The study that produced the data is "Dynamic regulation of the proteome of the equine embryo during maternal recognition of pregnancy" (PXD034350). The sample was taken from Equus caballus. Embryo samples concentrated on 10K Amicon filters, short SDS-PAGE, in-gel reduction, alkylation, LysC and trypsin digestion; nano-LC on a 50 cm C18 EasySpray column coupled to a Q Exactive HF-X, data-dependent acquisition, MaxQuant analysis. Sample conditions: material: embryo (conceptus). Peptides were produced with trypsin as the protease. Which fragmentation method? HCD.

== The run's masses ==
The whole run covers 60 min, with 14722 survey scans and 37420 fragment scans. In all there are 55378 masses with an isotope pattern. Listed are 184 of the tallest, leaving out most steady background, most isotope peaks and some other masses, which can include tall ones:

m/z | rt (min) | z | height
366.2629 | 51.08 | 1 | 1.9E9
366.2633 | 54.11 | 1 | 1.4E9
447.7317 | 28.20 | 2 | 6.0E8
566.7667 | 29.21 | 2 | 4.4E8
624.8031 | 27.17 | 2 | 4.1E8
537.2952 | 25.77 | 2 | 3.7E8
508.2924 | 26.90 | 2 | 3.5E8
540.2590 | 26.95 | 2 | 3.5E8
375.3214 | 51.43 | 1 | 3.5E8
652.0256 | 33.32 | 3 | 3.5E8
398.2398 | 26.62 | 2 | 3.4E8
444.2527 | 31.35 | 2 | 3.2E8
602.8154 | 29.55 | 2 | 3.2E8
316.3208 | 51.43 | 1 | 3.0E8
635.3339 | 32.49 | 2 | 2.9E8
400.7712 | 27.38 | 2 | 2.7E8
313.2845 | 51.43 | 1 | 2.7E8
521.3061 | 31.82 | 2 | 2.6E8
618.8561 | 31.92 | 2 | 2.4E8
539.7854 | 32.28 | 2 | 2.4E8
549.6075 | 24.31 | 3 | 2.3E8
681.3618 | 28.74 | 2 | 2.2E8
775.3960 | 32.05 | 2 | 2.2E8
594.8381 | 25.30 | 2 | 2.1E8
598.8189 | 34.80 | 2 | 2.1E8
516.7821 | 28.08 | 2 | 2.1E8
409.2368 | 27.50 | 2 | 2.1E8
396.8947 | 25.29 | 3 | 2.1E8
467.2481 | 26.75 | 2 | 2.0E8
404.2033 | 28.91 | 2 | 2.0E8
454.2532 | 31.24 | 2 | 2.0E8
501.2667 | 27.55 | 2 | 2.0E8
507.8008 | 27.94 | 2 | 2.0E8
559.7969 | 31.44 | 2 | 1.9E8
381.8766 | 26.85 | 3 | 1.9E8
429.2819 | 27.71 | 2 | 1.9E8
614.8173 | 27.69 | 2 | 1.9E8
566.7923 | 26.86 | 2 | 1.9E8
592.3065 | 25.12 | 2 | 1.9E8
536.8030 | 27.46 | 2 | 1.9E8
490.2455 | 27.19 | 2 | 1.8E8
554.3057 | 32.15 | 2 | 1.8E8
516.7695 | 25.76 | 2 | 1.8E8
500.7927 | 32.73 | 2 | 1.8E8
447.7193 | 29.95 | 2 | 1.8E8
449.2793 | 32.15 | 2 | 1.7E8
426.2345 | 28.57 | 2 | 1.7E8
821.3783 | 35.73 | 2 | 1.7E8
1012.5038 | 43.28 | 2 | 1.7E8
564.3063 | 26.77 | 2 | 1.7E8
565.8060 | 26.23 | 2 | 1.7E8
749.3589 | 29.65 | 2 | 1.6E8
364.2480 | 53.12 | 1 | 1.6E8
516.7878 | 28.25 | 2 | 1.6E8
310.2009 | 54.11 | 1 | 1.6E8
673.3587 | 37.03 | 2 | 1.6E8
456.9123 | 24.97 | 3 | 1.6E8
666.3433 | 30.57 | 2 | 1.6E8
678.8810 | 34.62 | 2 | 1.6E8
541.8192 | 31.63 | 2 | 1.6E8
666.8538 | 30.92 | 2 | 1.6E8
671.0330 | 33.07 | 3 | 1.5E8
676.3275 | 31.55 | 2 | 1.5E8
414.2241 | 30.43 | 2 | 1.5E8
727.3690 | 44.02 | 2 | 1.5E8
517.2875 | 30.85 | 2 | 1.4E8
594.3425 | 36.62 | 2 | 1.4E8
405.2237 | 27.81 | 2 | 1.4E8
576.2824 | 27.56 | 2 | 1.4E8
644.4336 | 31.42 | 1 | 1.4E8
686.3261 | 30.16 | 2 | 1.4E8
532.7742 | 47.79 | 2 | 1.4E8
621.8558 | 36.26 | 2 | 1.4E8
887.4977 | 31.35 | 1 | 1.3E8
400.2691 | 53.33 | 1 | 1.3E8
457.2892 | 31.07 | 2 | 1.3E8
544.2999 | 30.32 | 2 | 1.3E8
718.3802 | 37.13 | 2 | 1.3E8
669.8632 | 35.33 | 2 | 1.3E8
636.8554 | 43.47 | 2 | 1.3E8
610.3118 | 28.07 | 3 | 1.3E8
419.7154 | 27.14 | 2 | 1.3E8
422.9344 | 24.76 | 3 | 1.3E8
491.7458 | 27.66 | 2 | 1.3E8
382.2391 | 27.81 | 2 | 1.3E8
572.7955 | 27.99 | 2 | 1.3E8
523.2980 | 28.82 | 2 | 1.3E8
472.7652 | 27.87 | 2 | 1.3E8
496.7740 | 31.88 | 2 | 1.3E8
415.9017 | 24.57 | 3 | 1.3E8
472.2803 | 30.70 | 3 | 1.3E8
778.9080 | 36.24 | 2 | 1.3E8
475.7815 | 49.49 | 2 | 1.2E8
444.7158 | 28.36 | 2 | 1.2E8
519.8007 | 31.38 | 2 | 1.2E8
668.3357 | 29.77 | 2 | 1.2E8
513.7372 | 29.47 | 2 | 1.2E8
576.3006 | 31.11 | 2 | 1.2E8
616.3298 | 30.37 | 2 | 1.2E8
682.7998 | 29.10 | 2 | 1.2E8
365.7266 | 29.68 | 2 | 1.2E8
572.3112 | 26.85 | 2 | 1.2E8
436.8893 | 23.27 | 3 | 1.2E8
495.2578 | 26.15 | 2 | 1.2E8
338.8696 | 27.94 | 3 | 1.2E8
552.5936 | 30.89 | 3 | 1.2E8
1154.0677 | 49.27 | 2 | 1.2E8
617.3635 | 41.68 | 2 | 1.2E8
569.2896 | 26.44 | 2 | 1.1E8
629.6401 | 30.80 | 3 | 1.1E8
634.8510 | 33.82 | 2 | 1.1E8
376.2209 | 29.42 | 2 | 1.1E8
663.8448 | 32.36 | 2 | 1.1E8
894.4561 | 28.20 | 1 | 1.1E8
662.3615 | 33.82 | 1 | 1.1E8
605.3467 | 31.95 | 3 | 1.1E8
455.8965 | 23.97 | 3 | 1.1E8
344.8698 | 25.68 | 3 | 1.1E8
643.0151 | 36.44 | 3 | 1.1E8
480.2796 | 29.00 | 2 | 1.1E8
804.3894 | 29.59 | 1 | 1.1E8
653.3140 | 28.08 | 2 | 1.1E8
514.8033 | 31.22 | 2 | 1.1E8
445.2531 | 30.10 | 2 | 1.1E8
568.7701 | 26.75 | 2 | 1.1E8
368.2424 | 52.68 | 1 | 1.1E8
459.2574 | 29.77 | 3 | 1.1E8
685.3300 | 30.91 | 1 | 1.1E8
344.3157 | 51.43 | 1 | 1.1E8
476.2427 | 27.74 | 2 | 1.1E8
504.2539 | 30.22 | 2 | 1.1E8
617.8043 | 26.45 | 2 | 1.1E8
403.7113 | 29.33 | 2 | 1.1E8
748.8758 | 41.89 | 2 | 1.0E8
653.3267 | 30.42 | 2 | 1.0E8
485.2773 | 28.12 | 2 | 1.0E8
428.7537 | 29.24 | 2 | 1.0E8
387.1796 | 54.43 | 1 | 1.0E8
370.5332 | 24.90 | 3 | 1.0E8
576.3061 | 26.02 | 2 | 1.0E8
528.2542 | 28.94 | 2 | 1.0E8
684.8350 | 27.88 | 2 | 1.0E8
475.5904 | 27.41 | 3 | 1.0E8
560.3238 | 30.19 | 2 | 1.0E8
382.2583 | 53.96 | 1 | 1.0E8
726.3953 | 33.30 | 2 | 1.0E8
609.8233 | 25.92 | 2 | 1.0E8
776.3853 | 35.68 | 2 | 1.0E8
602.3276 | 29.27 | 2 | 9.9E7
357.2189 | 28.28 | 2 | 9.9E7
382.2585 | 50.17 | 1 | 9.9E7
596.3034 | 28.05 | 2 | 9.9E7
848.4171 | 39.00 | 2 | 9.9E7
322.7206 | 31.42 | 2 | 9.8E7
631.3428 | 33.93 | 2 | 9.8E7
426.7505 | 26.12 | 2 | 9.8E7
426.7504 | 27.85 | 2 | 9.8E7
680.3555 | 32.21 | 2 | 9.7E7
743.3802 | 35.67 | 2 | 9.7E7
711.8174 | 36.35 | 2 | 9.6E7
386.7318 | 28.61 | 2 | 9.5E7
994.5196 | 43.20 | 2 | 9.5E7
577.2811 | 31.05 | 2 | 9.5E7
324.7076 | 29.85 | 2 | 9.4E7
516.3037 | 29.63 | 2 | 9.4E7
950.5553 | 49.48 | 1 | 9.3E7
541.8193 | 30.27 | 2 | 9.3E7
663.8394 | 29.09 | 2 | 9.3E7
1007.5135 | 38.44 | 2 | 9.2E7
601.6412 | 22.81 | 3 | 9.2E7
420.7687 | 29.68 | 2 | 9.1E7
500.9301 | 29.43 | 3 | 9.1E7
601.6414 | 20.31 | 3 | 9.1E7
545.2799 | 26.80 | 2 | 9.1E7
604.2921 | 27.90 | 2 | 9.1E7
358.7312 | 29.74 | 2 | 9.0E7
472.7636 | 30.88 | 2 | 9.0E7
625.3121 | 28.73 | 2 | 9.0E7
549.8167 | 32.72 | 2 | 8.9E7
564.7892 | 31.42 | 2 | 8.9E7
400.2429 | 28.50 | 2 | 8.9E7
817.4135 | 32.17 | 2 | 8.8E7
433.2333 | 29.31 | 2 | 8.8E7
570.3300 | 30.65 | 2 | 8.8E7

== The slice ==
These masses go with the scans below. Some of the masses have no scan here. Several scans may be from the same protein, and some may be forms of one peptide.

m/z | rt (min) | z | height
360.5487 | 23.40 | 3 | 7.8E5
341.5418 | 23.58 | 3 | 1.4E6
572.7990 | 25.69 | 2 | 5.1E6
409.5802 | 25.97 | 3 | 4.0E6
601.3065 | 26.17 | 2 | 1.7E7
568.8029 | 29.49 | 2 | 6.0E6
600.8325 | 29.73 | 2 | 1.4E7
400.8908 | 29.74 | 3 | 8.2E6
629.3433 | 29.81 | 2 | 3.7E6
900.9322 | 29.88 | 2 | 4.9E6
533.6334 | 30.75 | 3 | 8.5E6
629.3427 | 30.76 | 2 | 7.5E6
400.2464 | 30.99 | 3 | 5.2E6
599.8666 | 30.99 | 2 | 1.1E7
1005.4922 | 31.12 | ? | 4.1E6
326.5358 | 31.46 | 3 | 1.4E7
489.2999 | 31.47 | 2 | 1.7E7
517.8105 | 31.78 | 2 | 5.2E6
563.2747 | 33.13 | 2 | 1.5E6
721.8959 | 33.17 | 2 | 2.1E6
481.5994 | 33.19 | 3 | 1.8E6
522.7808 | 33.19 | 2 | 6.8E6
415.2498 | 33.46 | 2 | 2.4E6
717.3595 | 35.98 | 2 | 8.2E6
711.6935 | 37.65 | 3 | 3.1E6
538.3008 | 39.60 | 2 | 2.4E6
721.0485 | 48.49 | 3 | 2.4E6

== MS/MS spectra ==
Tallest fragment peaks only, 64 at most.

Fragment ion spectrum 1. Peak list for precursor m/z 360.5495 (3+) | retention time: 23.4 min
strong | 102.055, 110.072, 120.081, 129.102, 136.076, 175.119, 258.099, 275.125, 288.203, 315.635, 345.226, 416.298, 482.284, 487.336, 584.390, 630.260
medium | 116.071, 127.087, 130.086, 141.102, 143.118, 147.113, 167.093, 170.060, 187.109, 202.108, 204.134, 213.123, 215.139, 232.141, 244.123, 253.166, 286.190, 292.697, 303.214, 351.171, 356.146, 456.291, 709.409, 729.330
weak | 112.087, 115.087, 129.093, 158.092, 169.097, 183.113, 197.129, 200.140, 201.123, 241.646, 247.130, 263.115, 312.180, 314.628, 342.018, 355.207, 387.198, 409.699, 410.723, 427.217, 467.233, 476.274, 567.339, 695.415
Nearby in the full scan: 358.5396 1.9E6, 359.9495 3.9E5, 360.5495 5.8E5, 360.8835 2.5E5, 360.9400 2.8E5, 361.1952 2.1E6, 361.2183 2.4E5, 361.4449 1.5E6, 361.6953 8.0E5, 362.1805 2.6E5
Top candidate: KIENIH(+57.02)IR 70%; else anything else 30%
Source protein: AP-3 complex subunit beta (AP3B1, F6TRW4), if the peptide is right
Labelled peaks:
- y1 +R, 175.12
- y2 +I, 288.20
- y3 +H(+57.02), 482.28
- y3^2, 241.65
- y5 +NI, 709.41
- y5^2, 355.21
- y7^2 +IE, 476.27
- y1-NH3, 158.09
- y6-H2O^2, 410.72
- imm E, 102.06
- imm H, 110.07
- imm R-NH3, 112.09

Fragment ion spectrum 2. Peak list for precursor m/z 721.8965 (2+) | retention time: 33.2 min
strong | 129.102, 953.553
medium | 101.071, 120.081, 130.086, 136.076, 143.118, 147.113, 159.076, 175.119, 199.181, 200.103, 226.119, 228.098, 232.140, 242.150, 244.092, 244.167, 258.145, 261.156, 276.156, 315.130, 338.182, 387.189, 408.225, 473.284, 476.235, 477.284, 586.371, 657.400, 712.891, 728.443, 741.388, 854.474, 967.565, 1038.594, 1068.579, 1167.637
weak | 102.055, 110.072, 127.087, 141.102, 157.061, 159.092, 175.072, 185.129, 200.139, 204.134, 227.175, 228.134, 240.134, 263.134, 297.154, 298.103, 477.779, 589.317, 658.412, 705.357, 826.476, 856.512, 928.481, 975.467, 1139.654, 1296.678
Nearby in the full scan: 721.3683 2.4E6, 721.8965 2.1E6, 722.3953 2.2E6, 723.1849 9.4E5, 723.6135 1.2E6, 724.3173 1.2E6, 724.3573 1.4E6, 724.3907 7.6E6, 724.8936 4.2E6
Top candidate: ELRDAVGILAEEK 99%
Source protein: Aromatase (CYP19A1, O46512)
Labelled peaks:
- y1 +K, 147.11
- y2 +E, 276.16
- y4 +AE, 476.24
- y5 +L, 589.32
- b7, 741.39
- b8 +I, 854.47
- b9 +L, 967.57
- b10 +A, 1038.59
- b11 +E, 1167.64
- b12 +E, 1296.68
- y1-H2O, 129.10
- y1-NH3, 130.09
- y2-H2O, 258.15
- y3-H2O, 387.19
- a1, 102.06
- a8, 826.48
- parent-H2O^2, 712.89
- AVG internal, 228.13

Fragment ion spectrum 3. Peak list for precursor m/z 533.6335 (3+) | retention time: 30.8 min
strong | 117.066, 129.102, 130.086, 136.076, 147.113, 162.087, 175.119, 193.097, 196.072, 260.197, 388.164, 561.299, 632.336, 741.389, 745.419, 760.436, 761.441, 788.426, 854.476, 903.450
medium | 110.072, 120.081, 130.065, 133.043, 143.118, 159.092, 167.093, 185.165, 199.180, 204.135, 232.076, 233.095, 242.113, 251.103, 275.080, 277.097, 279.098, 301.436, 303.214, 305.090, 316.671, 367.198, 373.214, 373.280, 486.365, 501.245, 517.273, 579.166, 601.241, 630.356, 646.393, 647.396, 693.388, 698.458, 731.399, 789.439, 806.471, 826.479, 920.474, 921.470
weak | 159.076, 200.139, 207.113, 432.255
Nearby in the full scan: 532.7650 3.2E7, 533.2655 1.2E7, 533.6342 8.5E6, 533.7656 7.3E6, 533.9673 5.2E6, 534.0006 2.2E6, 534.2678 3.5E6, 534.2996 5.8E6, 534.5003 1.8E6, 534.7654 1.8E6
Relative to scan 2, this peptide measures about 156.10 Da heavier. The peaks in common include scan 2's b7 and b8. Shifted by that mass: scan 2's y1 to 303.21 (y2 here), y2 to 432.26 (y3 here), y4 to 632.34 (y5 here), y5 to 745.42 (y6 here).
Top candidate: ELRDAVGILAEEKR 99%
Source protein: Aromatase (CYP19A1, O46512)
Labelled peaks:
- y1 +R, 175.12
- y2 +K, 303.21
- y3 +E, 432.26
- y4 +E, 561.30
- y5 +A, 632.34
- y5^2, 316.67
- y6 +L, 745.42
- y6^2, 373.21
- b7, 741.39
- b8 +I, 854.48
- a8, 826.48

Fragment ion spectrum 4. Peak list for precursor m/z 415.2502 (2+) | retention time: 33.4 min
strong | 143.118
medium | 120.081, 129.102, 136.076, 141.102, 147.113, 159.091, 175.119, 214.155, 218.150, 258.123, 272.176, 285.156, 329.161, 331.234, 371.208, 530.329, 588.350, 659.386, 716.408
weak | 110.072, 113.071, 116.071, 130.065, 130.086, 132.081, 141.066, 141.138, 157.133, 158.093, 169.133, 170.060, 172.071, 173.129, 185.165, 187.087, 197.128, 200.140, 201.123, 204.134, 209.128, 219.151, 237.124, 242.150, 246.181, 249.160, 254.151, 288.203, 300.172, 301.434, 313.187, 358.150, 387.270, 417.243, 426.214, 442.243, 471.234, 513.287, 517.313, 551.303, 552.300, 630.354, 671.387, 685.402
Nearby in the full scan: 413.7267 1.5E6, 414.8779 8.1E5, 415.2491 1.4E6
Top candidate: (+57.02)-LAAWLAK 70%; else anything else 30%
Source protein: Cathepsin F (CTSF, A0A9L0THH0), if the peptide is right
Labelled peaks:
- y1 +K, 147.11
- y2 +A, 218.15
- y3 +L, 331.23
- y4 +W, 517.31
- y5 +A, 588.35
- y6 +A, 659.39
- b2 +(+57.02)-LA, 242.15
- b3 +A, 313.19
- y1-H2O, 129.10
- y1-NH3, 130.09
- y2-H2O, 200.14
- y2-NH3, 201.12
- a1, 143.12
- a2, 214.16
- AW internal, 258.12
- WL-CO internal, 272.18
- WL internal, 300.17
- AAW internal, 329.16
- AWL internal, 371.21
- AAWL internal, 442.24
- imm W, 159.09
- y2 13C, 219.15

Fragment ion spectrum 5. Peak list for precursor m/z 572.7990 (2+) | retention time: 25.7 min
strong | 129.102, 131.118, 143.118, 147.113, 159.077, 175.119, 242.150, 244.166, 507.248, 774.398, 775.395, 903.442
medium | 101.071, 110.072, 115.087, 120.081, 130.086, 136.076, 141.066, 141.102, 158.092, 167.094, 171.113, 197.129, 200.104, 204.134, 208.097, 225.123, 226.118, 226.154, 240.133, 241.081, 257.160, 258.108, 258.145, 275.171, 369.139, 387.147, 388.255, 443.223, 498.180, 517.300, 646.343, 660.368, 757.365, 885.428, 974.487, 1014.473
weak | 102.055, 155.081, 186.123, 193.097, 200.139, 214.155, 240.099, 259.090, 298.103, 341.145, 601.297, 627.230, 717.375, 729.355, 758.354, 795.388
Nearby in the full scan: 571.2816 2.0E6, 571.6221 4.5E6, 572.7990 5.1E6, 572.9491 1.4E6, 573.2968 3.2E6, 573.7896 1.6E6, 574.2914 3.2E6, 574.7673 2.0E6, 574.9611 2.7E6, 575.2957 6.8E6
Top candidate: IQEGAEELQK 90%
Source protein: ADP-ribosylation factor (ARF4, A0A9L0TB36)
Labelled peaks:
- y1 +K, 147.11
- y2 +Q, 275.17
- y3 +L, 388.26
- y4 +E, 517.30
- y5 +E, 646.34
- y6 +A, 717.38
- y7 +G, 774.40
- y8 +E, 903.44
- b2 +IQ, 242.15
- y1-H2O, 129.10
- y1-NH3, 130.09
- y2-H2O, 257.16
- y2-NH3, 258.15
- y7-NH3, 757.37
- y8-H2O, 885.43
- y8-H2O^2, 443.22
- y9-NH3, 1014.47
- y9-H2O^2, 507.25
- b2-NH3, 225.12
- a2, 214.16
- EGA-H2O internal, 240.10
- EGA internal, 258.11
- imm Q, 101.07
- imm E, 102.06

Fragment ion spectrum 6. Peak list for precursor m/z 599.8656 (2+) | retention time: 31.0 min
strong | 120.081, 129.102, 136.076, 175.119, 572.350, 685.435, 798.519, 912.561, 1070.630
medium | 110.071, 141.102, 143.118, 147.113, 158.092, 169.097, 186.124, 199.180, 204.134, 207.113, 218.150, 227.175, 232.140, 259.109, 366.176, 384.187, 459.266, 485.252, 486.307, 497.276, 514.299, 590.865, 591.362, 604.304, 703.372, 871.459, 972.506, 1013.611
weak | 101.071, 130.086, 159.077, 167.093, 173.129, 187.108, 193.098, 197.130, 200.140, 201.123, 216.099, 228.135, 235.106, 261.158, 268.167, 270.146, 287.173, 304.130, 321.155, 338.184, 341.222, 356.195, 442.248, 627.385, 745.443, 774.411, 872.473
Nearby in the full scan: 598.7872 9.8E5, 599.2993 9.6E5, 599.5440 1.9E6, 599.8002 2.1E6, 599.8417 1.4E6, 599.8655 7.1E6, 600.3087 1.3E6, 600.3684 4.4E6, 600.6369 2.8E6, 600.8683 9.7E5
Top candidate: KGTNIILNIGR 99%
Source protein: Aromatase (CYP19A1, O46512)
Labelled peaks:
- y1 +R, 175.12
- y2 +G, 232.14
- y4 +NI, 459.27
- y5 +L, 572.35
- y6 +I, 685.44
- y7 +I, 798.52
- y8 +N, 912.56
- y9 +T, 1013.61
- y10 +G, 1070.63
- b2 +KG, 186.12
- b3 +T, 287.17
- b5 +NI, 514.30
- b6 +I, 627.39
- y1-NH3, 158.09
- b2-NH3, 169.10
- b3-NH3, 270.15
- b4-NH3, 384.19
- b5-NH3, 497.28
- parent-H2O^2, 590.87
- GT internal, 159.08
- II-CO internal, 199.18
- NI-CO internal, 200.14
- TN internal, 216.10
- II internal, 227.18
- NI internal, 228.14
- parent-H2O^2 13C, 591.36

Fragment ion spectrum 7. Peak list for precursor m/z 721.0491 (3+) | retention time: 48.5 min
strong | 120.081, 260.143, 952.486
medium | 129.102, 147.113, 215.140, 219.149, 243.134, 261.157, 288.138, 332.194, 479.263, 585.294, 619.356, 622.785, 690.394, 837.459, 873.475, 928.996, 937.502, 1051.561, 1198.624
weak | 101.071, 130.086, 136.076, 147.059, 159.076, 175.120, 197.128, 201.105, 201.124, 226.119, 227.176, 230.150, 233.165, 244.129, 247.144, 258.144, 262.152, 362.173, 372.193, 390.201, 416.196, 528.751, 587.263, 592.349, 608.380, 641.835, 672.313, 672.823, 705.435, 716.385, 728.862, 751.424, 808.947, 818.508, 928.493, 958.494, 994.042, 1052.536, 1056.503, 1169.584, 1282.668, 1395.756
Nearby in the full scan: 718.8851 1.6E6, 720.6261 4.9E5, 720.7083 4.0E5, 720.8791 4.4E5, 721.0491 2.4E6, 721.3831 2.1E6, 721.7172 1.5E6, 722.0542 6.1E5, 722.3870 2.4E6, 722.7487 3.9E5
Top candidate: (+43.01)-MLQEDELRDAVLLLFANK 80%; else anything else 20%
Source protein: ADP-ribosylation factor (ARF4, A0A9L0TB36), if the peptide is right
Labelled peaks:
- y1 +K, 147.11
- y2 +N, 261.16
- y3 +A, 332.19
- y4 +F, 479.26
- y5 +L, 592.35
- y6 +L, 705.44
- y7 +L, 818.51
- y14^2, 808.95
- y15^2 +E, 873.48
- y16^2 +Q, 937.50
- y17^2 +L, 994.04
- b2 +(+43.01)-ML, 288.14
- b3 +Q, 416.20
- b9^2, 587.26
- b10^2 +A, 622.79
- b11^2 +V, 672.31
- b12^2 +L, 728.86
- y1-H2O, 129.10
- y1-NH3, 130.09
- y2-NH3, 244.13
- y16-H2O^2, 928.49
- y16-NH3^2, 929.00
- a1, 147.06
- a2, 260.14
- EL-CO internal, 215.14
- LL internal, 227.18
- EL internal, 243.13
- imm Q, 101.07
- imm F, 120.08

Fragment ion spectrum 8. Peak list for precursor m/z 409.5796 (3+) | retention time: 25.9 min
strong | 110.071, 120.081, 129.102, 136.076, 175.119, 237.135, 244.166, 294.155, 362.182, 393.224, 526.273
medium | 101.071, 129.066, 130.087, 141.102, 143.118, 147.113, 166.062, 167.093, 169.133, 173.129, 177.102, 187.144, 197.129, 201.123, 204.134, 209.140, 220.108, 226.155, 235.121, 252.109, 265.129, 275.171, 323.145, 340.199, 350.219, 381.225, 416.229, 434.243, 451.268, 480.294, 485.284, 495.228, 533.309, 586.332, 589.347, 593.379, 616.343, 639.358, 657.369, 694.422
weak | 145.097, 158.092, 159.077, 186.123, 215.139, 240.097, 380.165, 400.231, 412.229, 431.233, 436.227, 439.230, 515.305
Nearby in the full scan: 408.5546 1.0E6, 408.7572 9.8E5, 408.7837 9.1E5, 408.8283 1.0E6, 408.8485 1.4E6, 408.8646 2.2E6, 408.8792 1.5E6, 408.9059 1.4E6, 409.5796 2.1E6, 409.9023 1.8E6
Top candidate: KFGTVTIVHPK 99%
Source protein: Phosphoserine aminotransferase (PSAT1, F6Q3R5)
Labelled peaks:
- y1 +K, 147.11
- y2 +P, 244.17
- y3 +H, 381.23
- y4 +V, 480.29
- y5 +I, 593.38
- y6 +T, 694.42
- b4, 434.24
- b5 +V, 533.31
- y1-H2O, 129.10
- y1-NH3, 130.09
- y2-H2O, 226.16
- b3-H2O^2, 158.09
- b4-H2O, 416.23
- b6-H2O, 616.34
- IVH internal, 350.22
- TIVH internal, 451.27
- imm H, 110.07
- imm F, 120.08

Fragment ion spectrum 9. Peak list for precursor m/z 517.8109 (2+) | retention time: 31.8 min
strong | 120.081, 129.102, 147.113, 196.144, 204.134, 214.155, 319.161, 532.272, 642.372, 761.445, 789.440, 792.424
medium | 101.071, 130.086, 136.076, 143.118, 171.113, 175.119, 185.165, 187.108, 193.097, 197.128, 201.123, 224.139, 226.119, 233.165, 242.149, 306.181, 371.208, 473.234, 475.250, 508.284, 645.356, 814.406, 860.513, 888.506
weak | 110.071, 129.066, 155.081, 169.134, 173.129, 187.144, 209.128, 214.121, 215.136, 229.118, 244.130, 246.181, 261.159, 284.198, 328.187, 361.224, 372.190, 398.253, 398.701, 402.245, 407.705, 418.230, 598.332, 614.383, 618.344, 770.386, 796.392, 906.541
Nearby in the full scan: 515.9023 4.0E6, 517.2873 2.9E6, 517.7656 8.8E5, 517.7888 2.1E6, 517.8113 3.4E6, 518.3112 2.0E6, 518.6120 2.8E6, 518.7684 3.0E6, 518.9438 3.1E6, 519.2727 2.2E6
Top candidate: (+57.02)-ALRPFFVK 65%; else anything else 35%
Source protein: Aromatase (CYP19A1, O46512), if the peptide is right
Labelled peaks:
- y1 +K, 147.11
- y2 +V, 246.18
- b1 +(+57.02)-A, 129.07
- b2 +L, 242.15
- b3 +R, 398.25
- b5 +PF, 642.37
- b6 +F, 789.44
- b7 +V, 888.51
- y1-H2O, 129.10
- y1-NH3, 130.09
- b2-H2O, 224.14
- a1, 101.07
- a2, 214.16
- a6, 761.45
- a7, 860.51
- imm F, 120.08

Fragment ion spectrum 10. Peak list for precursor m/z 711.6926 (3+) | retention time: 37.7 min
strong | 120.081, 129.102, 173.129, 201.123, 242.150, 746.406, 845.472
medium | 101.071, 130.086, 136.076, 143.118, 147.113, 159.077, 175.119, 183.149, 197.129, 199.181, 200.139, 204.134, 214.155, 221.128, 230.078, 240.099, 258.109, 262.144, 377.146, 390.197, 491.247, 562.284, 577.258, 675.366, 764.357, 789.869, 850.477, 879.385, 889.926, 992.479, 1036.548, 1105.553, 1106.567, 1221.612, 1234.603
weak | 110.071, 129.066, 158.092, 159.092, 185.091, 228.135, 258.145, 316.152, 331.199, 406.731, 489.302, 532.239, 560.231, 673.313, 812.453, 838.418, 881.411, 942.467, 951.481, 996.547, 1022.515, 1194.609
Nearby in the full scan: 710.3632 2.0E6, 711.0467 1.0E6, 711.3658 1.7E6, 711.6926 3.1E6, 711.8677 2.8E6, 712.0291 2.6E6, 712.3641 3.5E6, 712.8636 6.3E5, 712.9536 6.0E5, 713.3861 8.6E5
Top candidate: GALLSLSEQELLDC(+57.02)DKVDK 99%
Source protein: Cathepsin F (CTSF, A0A9L0THH0)
Labelled peaks:
- y1 +K, 147.11
- y4 +KVD, 489.30
- y6 +C(+57.02)D, 764.36
- y7 +D, 879.39
- y8 +L, 992.48
- y9 +L, 1105.55
- y10 +E, 1234.60
- y13^2 +SEQ, 789.87
- y15^2 +SL, 889.93
- b2 +GA, 129.07
- b3 +L, 242.15
- y1-H2O, 129.10
- y1-NH3, 130.09
- y11-NH3^2, 673.31
- y15-NH3^2, 881.41
- a2, 101.07
- a3, 214.16

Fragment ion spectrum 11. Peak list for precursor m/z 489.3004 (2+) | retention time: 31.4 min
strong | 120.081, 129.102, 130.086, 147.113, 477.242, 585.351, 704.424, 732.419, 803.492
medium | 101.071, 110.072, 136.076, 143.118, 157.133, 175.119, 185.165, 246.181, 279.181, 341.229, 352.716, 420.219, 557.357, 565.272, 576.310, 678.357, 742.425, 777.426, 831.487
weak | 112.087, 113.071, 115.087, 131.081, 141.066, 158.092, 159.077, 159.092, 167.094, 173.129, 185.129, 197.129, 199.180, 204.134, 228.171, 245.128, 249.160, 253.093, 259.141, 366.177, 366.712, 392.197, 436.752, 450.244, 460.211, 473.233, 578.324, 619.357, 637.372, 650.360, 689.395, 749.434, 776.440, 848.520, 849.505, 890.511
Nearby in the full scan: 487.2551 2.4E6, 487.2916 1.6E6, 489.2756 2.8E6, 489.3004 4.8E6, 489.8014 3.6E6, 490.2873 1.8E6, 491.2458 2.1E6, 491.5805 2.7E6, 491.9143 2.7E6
Top candidate: ALRPFFVK 95%
Source protein: Aromatase (CYP19A1, O46512)
Labelled peaks:
- y1 +K, 147.11
- y2 +V, 246.18
- y5 +PFF, 637.37
- b2 +AL, 185.13
- b3 +R, 341.23
- b5 +PF, 585.35
- b6 +F, 732.42
- b6^2, 366.71
- b7 +V, 831.49
- y1-H2O, 129.10
- y1-NH3, 130.09
- y2-H2O, 228.17
- y6-NH3, 776.44
- a2, 157.13
- a5, 557.36
- a6, 704.42
- a7, 803.49
- PFF internal, 392.20
- imm R-NH3, 112.09
- imm F, 120.08

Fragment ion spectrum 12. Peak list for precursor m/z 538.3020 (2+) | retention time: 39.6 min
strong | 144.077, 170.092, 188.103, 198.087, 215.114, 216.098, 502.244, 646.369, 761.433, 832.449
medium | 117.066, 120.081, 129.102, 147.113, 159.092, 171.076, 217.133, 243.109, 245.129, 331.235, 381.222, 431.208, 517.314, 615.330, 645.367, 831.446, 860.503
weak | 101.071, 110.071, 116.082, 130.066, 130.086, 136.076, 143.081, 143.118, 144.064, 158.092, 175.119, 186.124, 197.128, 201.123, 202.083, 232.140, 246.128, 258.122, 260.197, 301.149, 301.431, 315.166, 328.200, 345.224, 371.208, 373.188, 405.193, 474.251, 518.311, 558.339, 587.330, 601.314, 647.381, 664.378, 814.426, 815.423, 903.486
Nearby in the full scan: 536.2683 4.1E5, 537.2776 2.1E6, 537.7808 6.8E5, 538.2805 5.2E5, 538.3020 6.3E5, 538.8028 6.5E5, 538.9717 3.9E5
Top candidate: (+57.02)-SAVPFWAIK 60%; else anything else 40%
Source protein: Cathepsin F (CTSF, A0A9L0THH0), if the peptide is right
Labelled peaks:
- y1 +K, 147.11
- y2 +I, 260.20
- y3 +A, 331.24
- y4 +W, 517.31
- y5 +F, 664.38
- y6 +P, 761.43
- y6^2, 381.22
- y7 +V, 860.50
- b2 +(+57.02)-SA, 216.10
- b3 +V, 315.17
- y1-H2O, 129.10
- y1-NH3, 130.09
- b2-H2O, 198.09
- a1, 117.07
- a2, 188.10
- WAI internal, 371.21
- FWA internal, 405.19
- PFW internal, 431.21
- PFWA internal, 502.24
- PFWAI internal, 615.33
- imm F, 120.08
- imm W, 159.09

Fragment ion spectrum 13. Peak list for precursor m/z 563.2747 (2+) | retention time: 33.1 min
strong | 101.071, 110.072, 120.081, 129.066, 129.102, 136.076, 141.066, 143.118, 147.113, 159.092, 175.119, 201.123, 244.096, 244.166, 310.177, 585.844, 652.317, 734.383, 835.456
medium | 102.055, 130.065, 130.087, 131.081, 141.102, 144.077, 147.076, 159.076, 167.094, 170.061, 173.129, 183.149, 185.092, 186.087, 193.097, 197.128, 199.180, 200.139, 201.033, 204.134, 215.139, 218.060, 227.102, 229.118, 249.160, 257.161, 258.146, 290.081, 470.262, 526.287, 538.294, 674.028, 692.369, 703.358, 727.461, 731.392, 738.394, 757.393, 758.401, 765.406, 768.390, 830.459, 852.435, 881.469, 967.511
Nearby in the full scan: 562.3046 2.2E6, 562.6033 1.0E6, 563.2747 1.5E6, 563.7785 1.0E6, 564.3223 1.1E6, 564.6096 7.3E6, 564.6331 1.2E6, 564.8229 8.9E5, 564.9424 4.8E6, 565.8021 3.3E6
Top candidate: EC(+57.02)PSILDYK picked at isotope +1 70%; else anything else 30%
Source protein: Phosphoserine aminotransferase (PSAT1, F6Q3R5), if the peptide is right
Labelled peaks:
- y1 +K, 147.11
- y2 +Y, 310.18
- y4 +LD, 538.29
- y7 +PSI, 835.46
- b2 +EC(+57.02), 290.08
- y1-H2O, 129.10
- y1-NH3, 130.09
- a1, 102.06
- imm Y, 136.08

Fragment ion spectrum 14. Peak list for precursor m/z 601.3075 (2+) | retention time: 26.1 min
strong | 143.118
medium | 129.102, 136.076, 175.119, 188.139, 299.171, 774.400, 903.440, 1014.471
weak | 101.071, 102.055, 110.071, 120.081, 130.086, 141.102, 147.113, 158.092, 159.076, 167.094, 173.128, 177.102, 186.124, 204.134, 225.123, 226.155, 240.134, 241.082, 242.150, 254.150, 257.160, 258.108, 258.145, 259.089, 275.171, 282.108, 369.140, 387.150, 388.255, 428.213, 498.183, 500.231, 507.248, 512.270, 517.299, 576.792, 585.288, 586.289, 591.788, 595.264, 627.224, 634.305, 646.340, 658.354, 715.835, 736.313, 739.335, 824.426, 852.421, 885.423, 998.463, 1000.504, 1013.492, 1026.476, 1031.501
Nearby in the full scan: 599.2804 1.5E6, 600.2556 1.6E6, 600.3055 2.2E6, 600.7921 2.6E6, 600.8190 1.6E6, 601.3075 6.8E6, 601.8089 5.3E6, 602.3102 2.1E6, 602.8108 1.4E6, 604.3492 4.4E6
Against scan 5, this peptide measures about 57.02 Da heavier. Shared peaks include that scan's y1, y2, y3, y4, y5, y7 and y8. Moved by the same mass: that scan's b2 to 299.17.
Top candidate: (+57.02)-IQEGAEELQK 90%
Source protein: ADP-ribosylation factor (ARF4, A0A9L0TB36)
Labelled peaks:
- y1 +K, 147.11
- y2 +Q, 275.17
- y3 +L, 388.26
- y4 +E, 517.30
- y5 +E, 646.34
- y7 +GA, 774.40
- y8 +E, 903.44
- y9 +Q, 1031.50
- b2 +(+57.02)-IQ, 299.17
- b3 +E, 428.21
- y1-H2O, 129.10
- y1-NH3, 130.09
- y2-H2O, 257.16
- y2-NH3, 258.15
- y8-H2O, 885.42
- y9-H2O, 1013.49
- y9-NH3, 1014.47
- y9-H2O^2, 507.25
- a1, 143.12
- LQ internal, 242.15
- QE internal, 258.11
- EGAE internal, 387.15
- EELQ internal, 500.23
- imm Q, 101.07
- imm E, 102.06

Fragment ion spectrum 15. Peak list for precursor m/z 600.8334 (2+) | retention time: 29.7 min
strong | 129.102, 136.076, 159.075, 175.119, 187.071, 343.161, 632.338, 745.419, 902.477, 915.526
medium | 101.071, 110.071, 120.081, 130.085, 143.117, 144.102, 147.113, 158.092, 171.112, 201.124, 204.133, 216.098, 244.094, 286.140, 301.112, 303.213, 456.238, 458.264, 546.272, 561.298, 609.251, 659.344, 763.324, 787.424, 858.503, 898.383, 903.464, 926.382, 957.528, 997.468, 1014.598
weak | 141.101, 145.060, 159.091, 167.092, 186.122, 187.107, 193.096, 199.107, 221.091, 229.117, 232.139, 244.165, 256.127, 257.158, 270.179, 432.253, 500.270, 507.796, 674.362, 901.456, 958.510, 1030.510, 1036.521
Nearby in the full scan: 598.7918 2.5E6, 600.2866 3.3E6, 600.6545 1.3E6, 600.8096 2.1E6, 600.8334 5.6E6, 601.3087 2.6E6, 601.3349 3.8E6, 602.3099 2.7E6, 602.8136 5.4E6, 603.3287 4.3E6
Compared with scan 3, the neutral mass is about 398.23 Da lighter. Recurring here: scan 3's y1, y2, y3, y4, y5 and y6. Moved by the same mass: that scan's b7 to 343.16 (b4 here), b8 to 456.24 (b5 here).
Top candidate: DAVGILAEEKR 99%
Source protein: Aromatase (CYP19A1, O46512)
Labelled peaks:
- y1 +R, 175.12
- y2 +K, 303.21
- y3 +E, 432.25
- y4 +E, 561.30
- y5 +A, 632.34
- y6 +L, 745.42
- y7 +I, 858.50
- y8 +G, 915.53
- y8^2, 458.26
- y9 +V, 1014.60
- y9^2, 507.80
- b2 +DA, 187.07
- b3 +V, 286.14
- b4 +G, 343.16
- b5 +I, 456.24
- y1-NH3, 158.09
- a2, 159.08
- AV-CO internal, 143.12
- AV internal, 171.11
- VGI internal, 270.18

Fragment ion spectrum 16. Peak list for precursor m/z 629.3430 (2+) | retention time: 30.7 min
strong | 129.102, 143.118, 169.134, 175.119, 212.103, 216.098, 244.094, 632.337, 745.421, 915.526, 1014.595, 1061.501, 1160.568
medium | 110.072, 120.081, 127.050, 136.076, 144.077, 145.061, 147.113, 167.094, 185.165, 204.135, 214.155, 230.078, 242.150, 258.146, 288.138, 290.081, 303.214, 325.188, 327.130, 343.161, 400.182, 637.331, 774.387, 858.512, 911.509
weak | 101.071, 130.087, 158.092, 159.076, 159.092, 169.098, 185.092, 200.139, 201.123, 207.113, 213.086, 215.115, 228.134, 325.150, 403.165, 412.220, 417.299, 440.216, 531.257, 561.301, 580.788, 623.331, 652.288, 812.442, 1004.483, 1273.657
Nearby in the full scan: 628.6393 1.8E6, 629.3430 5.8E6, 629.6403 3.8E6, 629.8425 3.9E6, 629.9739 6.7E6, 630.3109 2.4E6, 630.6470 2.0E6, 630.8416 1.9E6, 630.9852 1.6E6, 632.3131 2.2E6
Against scan 15, this peptide measures about 57.02 Da heavier. Recurring here: scan 15's y1, y2, y4, y5, y6, y7, y8 and y9. Shifted by that mass: scan 15's b2 to 244.09, b3 to 343.16, b4 to 400.18.
Top candidate: D(+57.02)AVGILAEEKR 60%; else (+57.02)-DAVGILAEEKR 10%; else anything else 30%
Source protein: Aromatase (CYP19A1, O46512), if the peptide is right
Labelled peaks for the first candidate:
- y1 +R, 175.12
- y2 +K, 303.21
- y4 +EE, 561.30
- y5 +A, 632.34
- y6 +L, 745.42
- y7 +I, 858.51
- y8 +G, 915.53
- y9 +V, 1014.60
- b2 +D(+57.02)A, 244.09
- b3 +V, 343.16
- b4 +G, 400.18
- y1-NH3, 158.09
- b3-H2O, 325.15
- a1, 145.06
- a2, 216.10
- AVG internal, 228.13
- EK internal, 258.15

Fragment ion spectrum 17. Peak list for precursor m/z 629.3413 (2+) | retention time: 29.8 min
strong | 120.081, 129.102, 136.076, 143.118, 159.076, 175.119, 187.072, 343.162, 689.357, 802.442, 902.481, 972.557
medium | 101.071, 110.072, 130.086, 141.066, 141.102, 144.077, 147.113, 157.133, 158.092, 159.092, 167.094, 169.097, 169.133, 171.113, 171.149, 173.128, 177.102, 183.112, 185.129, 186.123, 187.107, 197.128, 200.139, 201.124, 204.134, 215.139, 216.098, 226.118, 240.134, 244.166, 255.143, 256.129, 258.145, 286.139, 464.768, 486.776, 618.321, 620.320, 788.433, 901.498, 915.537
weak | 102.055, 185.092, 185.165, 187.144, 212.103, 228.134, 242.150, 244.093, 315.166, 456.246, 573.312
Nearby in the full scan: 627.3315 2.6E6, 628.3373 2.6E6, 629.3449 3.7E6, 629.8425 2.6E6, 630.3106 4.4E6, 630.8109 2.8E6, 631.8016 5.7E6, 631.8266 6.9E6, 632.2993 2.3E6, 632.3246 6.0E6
Top candidate: DAVGILAE(+57.02)EKR 30%; else DAVGILAEE(+57.02)KR 30%; else DAVGILAEEK(+57.02)R 10%; else anything else 30%
Source protein: Aromatase (CYP19A1, O46512), if the peptide is right
Labelled peaks for the first candidate:
- y1 +R, 175.12
- y4 +E(+57.02)EK, 618.32
- y5 +A, 689.36
- y6 +L, 802.44
- y8 +GI, 972.56
- y8^2, 486.78
- b2 +DA, 187.07
- b3 +V, 286.14
- b4 +G, 343.16
- b5 +I, 456.25
- y1-NH3, 158.09
- a2, 159.08
- a3, 258.15
- a4, 315.17
- AVG internal, 228.13
- imm E, 102.06

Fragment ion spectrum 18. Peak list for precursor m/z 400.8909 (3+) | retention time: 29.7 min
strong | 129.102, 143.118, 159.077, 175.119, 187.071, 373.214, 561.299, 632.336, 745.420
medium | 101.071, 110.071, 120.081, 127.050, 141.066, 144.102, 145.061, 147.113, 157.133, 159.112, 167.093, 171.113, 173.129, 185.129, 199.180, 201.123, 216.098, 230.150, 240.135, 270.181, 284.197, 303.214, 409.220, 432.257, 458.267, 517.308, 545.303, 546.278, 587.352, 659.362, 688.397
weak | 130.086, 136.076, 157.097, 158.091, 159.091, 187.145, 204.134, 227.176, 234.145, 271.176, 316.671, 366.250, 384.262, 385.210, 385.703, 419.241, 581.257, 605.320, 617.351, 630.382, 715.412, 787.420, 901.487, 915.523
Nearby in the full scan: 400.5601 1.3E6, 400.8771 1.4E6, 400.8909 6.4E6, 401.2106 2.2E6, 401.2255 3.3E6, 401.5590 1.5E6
The same neutral mass as scan 15, in a different charge state and at about the same time. The peaks in common include that scan's y1, y2, y3, y4, y5, y6, y8 and y8^2.
Top candidate: DAVGILAEEKR 99%
Source protein: Aromatase (CYP19A1, O46512)
Labelled peaks:
- y1 +R, 175.12
- y2 +K, 303.21
- y3 +E, 432.26
- y4 +E, 561.30
- y5 +A, 632.34
- y5^2, 316.67
- y6 +L, 745.42
- y6^2, 373.21
- y8 +GI, 915.52
- y8^2, 458.27
- b2 +DA, 187.07
- y1-NH3, 158.09
- a2, 159.08
- VG-CO internal, 129.10
- AV-CO internal, 143.12
- VG internal, 157.10
- LA-CO internal, 157.13
- AV internal, 171.11
- LA internal, 185.13
- IL-CO internal, 199.18
- IL internal, 227.18
- VGI internal, 270.18
- GIL internal, 284.20

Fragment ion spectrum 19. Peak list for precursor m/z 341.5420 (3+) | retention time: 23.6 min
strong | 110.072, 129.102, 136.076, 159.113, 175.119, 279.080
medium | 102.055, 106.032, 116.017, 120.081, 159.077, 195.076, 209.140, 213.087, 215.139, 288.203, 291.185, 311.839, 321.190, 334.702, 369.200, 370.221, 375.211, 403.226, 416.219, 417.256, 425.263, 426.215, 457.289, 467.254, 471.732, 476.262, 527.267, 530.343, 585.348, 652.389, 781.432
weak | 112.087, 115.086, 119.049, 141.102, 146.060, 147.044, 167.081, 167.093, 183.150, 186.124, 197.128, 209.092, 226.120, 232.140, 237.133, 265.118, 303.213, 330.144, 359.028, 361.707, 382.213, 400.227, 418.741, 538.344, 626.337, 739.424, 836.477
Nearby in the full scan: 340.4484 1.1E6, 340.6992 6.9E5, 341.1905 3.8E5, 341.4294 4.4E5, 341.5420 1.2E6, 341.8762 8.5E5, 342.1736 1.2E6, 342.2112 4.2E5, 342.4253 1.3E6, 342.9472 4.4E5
Top candidate: KIENIHIR 99%
Source protein: AP-3 complex subunit beta (AP3B1, F6TRW4)
Labelled peaks:
- y1 +R, 175.12
- y2 +I, 288.20
- y3 +H, 425.26
- y4 +I, 538.34
- y5 +N, 652.39
- y6 +E, 781.43
- y6-H2O^2, 382.21
- imm E, 102.06
- imm H, 110.07
- imm R-NH3, 112.09

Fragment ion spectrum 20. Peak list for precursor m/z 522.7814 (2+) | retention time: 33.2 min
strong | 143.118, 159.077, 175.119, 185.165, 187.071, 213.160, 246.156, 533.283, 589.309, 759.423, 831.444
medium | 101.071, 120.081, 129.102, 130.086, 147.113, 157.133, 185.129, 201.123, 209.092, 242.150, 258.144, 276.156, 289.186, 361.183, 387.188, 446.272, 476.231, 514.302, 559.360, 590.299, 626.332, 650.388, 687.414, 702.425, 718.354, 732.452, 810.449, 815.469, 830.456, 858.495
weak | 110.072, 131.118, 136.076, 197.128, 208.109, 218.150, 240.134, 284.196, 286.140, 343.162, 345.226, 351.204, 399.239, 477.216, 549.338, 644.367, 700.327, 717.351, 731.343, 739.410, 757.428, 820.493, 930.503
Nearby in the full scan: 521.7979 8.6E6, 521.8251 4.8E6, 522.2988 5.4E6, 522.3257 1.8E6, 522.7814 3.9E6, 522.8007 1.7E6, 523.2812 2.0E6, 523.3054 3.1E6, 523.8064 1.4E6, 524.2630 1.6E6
Compared with scan 18, the neutral mass is about 156.10 Da lighter. The peaks in common include that scan's b2. Moved by the same mass: that scan's y2 to 147.11 (y1 here), y3 to 276.16 (y2 here), y5 to 476.23 (y4 here), y6 to 589.31 (y5 here), y8 to 759.42 (y7 here).
Top candidate: DAVGILAEEK 95%
Source protein: Aromatase (CYP19A1, O46512)
Labelled peaks:
- y1 +K, 147.11
- y2 +E, 276.16
- y4 +AE, 476.23
- y5 +L, 589.31
- y7 +GI, 759.42
- y8 +V, 858.50
- b2 +DA, 187.07
- b3 +V, 286.14
- b4 +G, 343.16
- y1-H2O, 129.10
- y1-NH3, 130.09
- y3-H2O, 387.19
- a2, 159.08
- a3, 258.14
- GIL internal, 284.20
Probable co-eluting peptide: QPGITFIAAK, 2+, precursor 523.31. Ions: y2 218.15, y3 289.19, y5 549.34, y6 650.39, b7 757.43, y8 820.49

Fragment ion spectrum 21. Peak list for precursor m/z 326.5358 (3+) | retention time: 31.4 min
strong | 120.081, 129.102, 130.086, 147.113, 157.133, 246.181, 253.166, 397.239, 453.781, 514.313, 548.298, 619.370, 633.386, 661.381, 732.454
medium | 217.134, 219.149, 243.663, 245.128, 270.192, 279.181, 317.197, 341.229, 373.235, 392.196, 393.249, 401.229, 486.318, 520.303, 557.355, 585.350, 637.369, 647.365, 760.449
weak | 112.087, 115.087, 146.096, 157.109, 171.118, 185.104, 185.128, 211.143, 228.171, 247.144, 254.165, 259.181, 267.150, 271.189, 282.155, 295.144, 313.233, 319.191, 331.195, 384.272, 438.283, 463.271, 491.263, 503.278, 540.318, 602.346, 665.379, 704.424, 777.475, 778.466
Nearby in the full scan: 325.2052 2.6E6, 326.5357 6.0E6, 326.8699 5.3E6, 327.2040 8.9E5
The same neutral mass as scan 11, at another charge and at about the same time. The peaks in common include that scan's b2, b3, b5, y1, y2 and y5.
Top candidate: ALRPFFVK 99%
Source protein: Aromatase (CYP19A1, O46512)
Labelled peaks:
- y1 +K, 147.11
- y2 +V, 246.18
- y3 +F, 393.25
- y4 +F, 540.32
- y5 +P, 637.37
- y5^2, 319.19
- y6^2 +R, 397.24
- y7^2 +L, 453.78
- b2 +AL, 185.13
- b3 +R, 341.23
- b3^2, 171.12
- b4 +P, 438.28
- b5 +F, 585.35
- y1-H2O, 129.10
- y1-NH3, 130.09
- y2-H2O, 228.17
- a2, 157.13
- a3, 313.23
- a5, 557.36
- PF-CO internal, 217.13
- FV-CO internal, 219.15
- PF internal, 245.13
- FV internal, 247.14
- FF-CO internal, 267.15
- LR internal, 270.19
- FF internal, 295.14
- PFF internal, 392.20
- RPF internal, 401.23
- PFFV internal, 491.26
- LRPF internal, 514.31
- RPFF internal, 548.30
- imm R-NH3, 112.09
- imm F, 120.08

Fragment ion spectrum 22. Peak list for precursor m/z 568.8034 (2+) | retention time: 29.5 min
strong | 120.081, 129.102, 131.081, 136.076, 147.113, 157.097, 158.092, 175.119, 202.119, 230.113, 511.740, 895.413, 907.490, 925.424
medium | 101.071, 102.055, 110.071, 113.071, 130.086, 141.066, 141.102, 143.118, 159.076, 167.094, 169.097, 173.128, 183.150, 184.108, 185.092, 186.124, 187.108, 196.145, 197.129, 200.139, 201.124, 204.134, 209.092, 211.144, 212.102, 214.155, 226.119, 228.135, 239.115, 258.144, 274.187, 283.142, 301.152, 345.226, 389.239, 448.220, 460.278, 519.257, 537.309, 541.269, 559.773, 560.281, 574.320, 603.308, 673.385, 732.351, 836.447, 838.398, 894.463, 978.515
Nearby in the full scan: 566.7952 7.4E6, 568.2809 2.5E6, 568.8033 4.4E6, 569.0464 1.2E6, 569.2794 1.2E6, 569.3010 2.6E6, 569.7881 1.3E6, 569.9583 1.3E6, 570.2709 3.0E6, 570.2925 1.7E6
Top candidate: (+57.02)-TAAYVNAIEK 75%; else anything else 25%
Source protein: Glutamate dehydrogenase 1, mitochondrial (GLUD1, A0A9L0TIU4), if the peptide is right
Labelled peaks:
- y1 +K, 147.11
- y3 +IE, 389.24
- y4 +A, 460.28
- y5 +N, 574.32
- y6 +V, 673.39
- y7 +Y, 836.45
- y8 +A, 907.49
- y9 +A, 978.52
- b1 +(+57.02)-T, 159.08
- b2 +A, 230.11
- b3 +A, 301.15
- y1-H2O, 129.10
- y1-NH3, 130.09
- y2-H2O, 258.14
- b2-H2O, 212.10
- b3-H2O, 283.14
- a1, 131.08
- a2, 202.12
- parent-NH3^2, 560.28
- AYVN internal, 448.22
- imm E, 102.06
- imm Y, 136.08

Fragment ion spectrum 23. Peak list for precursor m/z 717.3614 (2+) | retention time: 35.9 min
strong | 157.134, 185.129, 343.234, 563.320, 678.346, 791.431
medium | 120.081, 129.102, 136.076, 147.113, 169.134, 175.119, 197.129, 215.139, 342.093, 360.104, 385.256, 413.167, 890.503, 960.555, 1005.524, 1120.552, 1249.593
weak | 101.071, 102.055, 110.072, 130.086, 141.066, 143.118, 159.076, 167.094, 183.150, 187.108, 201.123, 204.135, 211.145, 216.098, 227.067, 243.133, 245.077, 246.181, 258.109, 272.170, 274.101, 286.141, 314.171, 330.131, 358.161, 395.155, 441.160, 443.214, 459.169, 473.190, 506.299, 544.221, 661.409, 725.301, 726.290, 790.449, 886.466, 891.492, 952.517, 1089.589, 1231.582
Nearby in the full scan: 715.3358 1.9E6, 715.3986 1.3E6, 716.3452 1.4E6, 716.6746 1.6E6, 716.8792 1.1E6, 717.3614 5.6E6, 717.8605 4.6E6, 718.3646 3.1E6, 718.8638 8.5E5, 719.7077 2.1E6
Top candidate: ALEDDVIDGYPVK 99%
Source protein: Aromatase (CYP19A1, O46512)
Labelled peaks:
- y1 +K, 147.11
- y2 +V, 246.18
- y3 +P, 343.23
- y4 +Y, 506.30
- y5 +G, 563.32
- y6 +D, 678.35
- y7 +I, 791.43
- y8 +V, 890.50
- y9 +D, 1005.52
- y10 +D, 1120.55
- y11 +E, 1249.59
- b2 +AL, 185.13
- b3 +E, 314.17
- b5 +DD, 544.22
- y1-H2O, 129.10
- y1-NH3, 130.09
- y11-H2O, 1231.58
- a2, 157.13
- PV-CO internal, 169.13
- PV internal, 197.13
- LE-CO internal, 215.14
- ED-H2O internal, 227.07
- LE internal, 243.13
- ED internal, 245.08
- IDG internal, 286.14
- DDV internal, 330.13
- EDD-H2O internal, 342.09
- LED internal, 358.16
- EDD internal, 360.10
- DDVI internal, 443.21
- EDDV internal, 459.17
- LEDD internal, 473.19
- imm E, 102.06
- imm Y, 136.08

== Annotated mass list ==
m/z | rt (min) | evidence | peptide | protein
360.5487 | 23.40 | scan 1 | KIENIH(+57.02)IR (uncertain) | AP3B1, if the peptide is right
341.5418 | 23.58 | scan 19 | KIENIHIR | AP3B1
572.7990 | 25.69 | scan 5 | IQEGAEELQK | ARF4
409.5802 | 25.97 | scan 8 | KFGTVTIVHPK | PSAT1
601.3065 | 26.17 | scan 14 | (+57.02)-IQEGAEELQK | ARF4
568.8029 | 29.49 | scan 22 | (+57.02)-TAAYVNAIEK (uncertain) | GLUD1, if the peptide is right
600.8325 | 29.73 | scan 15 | DAVGILAEEKR | CYP19A1
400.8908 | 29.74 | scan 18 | DAVGILAEEKR | CYP19A1
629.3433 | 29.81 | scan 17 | DAVGILAE(+57.02)EKR (only a guess) | CYP19A1, if the peptide is right
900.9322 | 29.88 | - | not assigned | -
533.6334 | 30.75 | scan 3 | ELRDAVGILAEEKR | CYP19A1
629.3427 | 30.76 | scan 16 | D(+57.02)AVGILAEEKR (uncertain) | CYP19A1, if the peptide is right
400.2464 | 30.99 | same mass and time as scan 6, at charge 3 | KGTNIILNIGR | CYP19A1
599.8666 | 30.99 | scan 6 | KGTNIILNIGR | CYP19A1
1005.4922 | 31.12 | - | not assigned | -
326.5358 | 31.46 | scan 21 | ALRPFFVK | CYP19A1
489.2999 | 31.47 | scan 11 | ALRPFFVK | CYP19A1
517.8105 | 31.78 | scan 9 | (+57.02)-ALRPFFVK (uncertain) | CYP19A1, if the peptide is right
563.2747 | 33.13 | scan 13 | EC(+57.02)PSILDYK picked at isotope +1 (uncertain) | PSAT1, if the peptide is right
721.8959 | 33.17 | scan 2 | ELRDAVGILAEEK | CYP19A1
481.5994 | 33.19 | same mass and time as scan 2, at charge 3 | ELRDAVGILAEEK | CYP19A1
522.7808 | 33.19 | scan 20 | DAVGILAEEK | CYP19A1
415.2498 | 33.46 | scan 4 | (+57.02)-LAAWLAK (uncertain) | CTSF, if the peptide is right
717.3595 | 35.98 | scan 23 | ALEDDVIDGYPVK | CYP19A1
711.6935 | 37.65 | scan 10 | GALLSLSEQELLDC(+57.02)DKVDK | CTSF
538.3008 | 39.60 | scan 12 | (+57.02)-SAVPFWAIK (uncertain) | CTSF, if the peptide is right
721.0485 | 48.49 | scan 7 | (+43.01)-MLQEDELRDAVLLLFANK (uncertain) | ARF4, if the peptide is right

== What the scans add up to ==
- Scans 2, 3, 6, 11, 15, 18, 20, 21 and 23: 7 peptides of Aromatase (CYP19A1, O46512). These scans cover residues 143-150, 250-263 and 377-400 of its 503 residues. Scans 9, 16 and 17 may belong here too.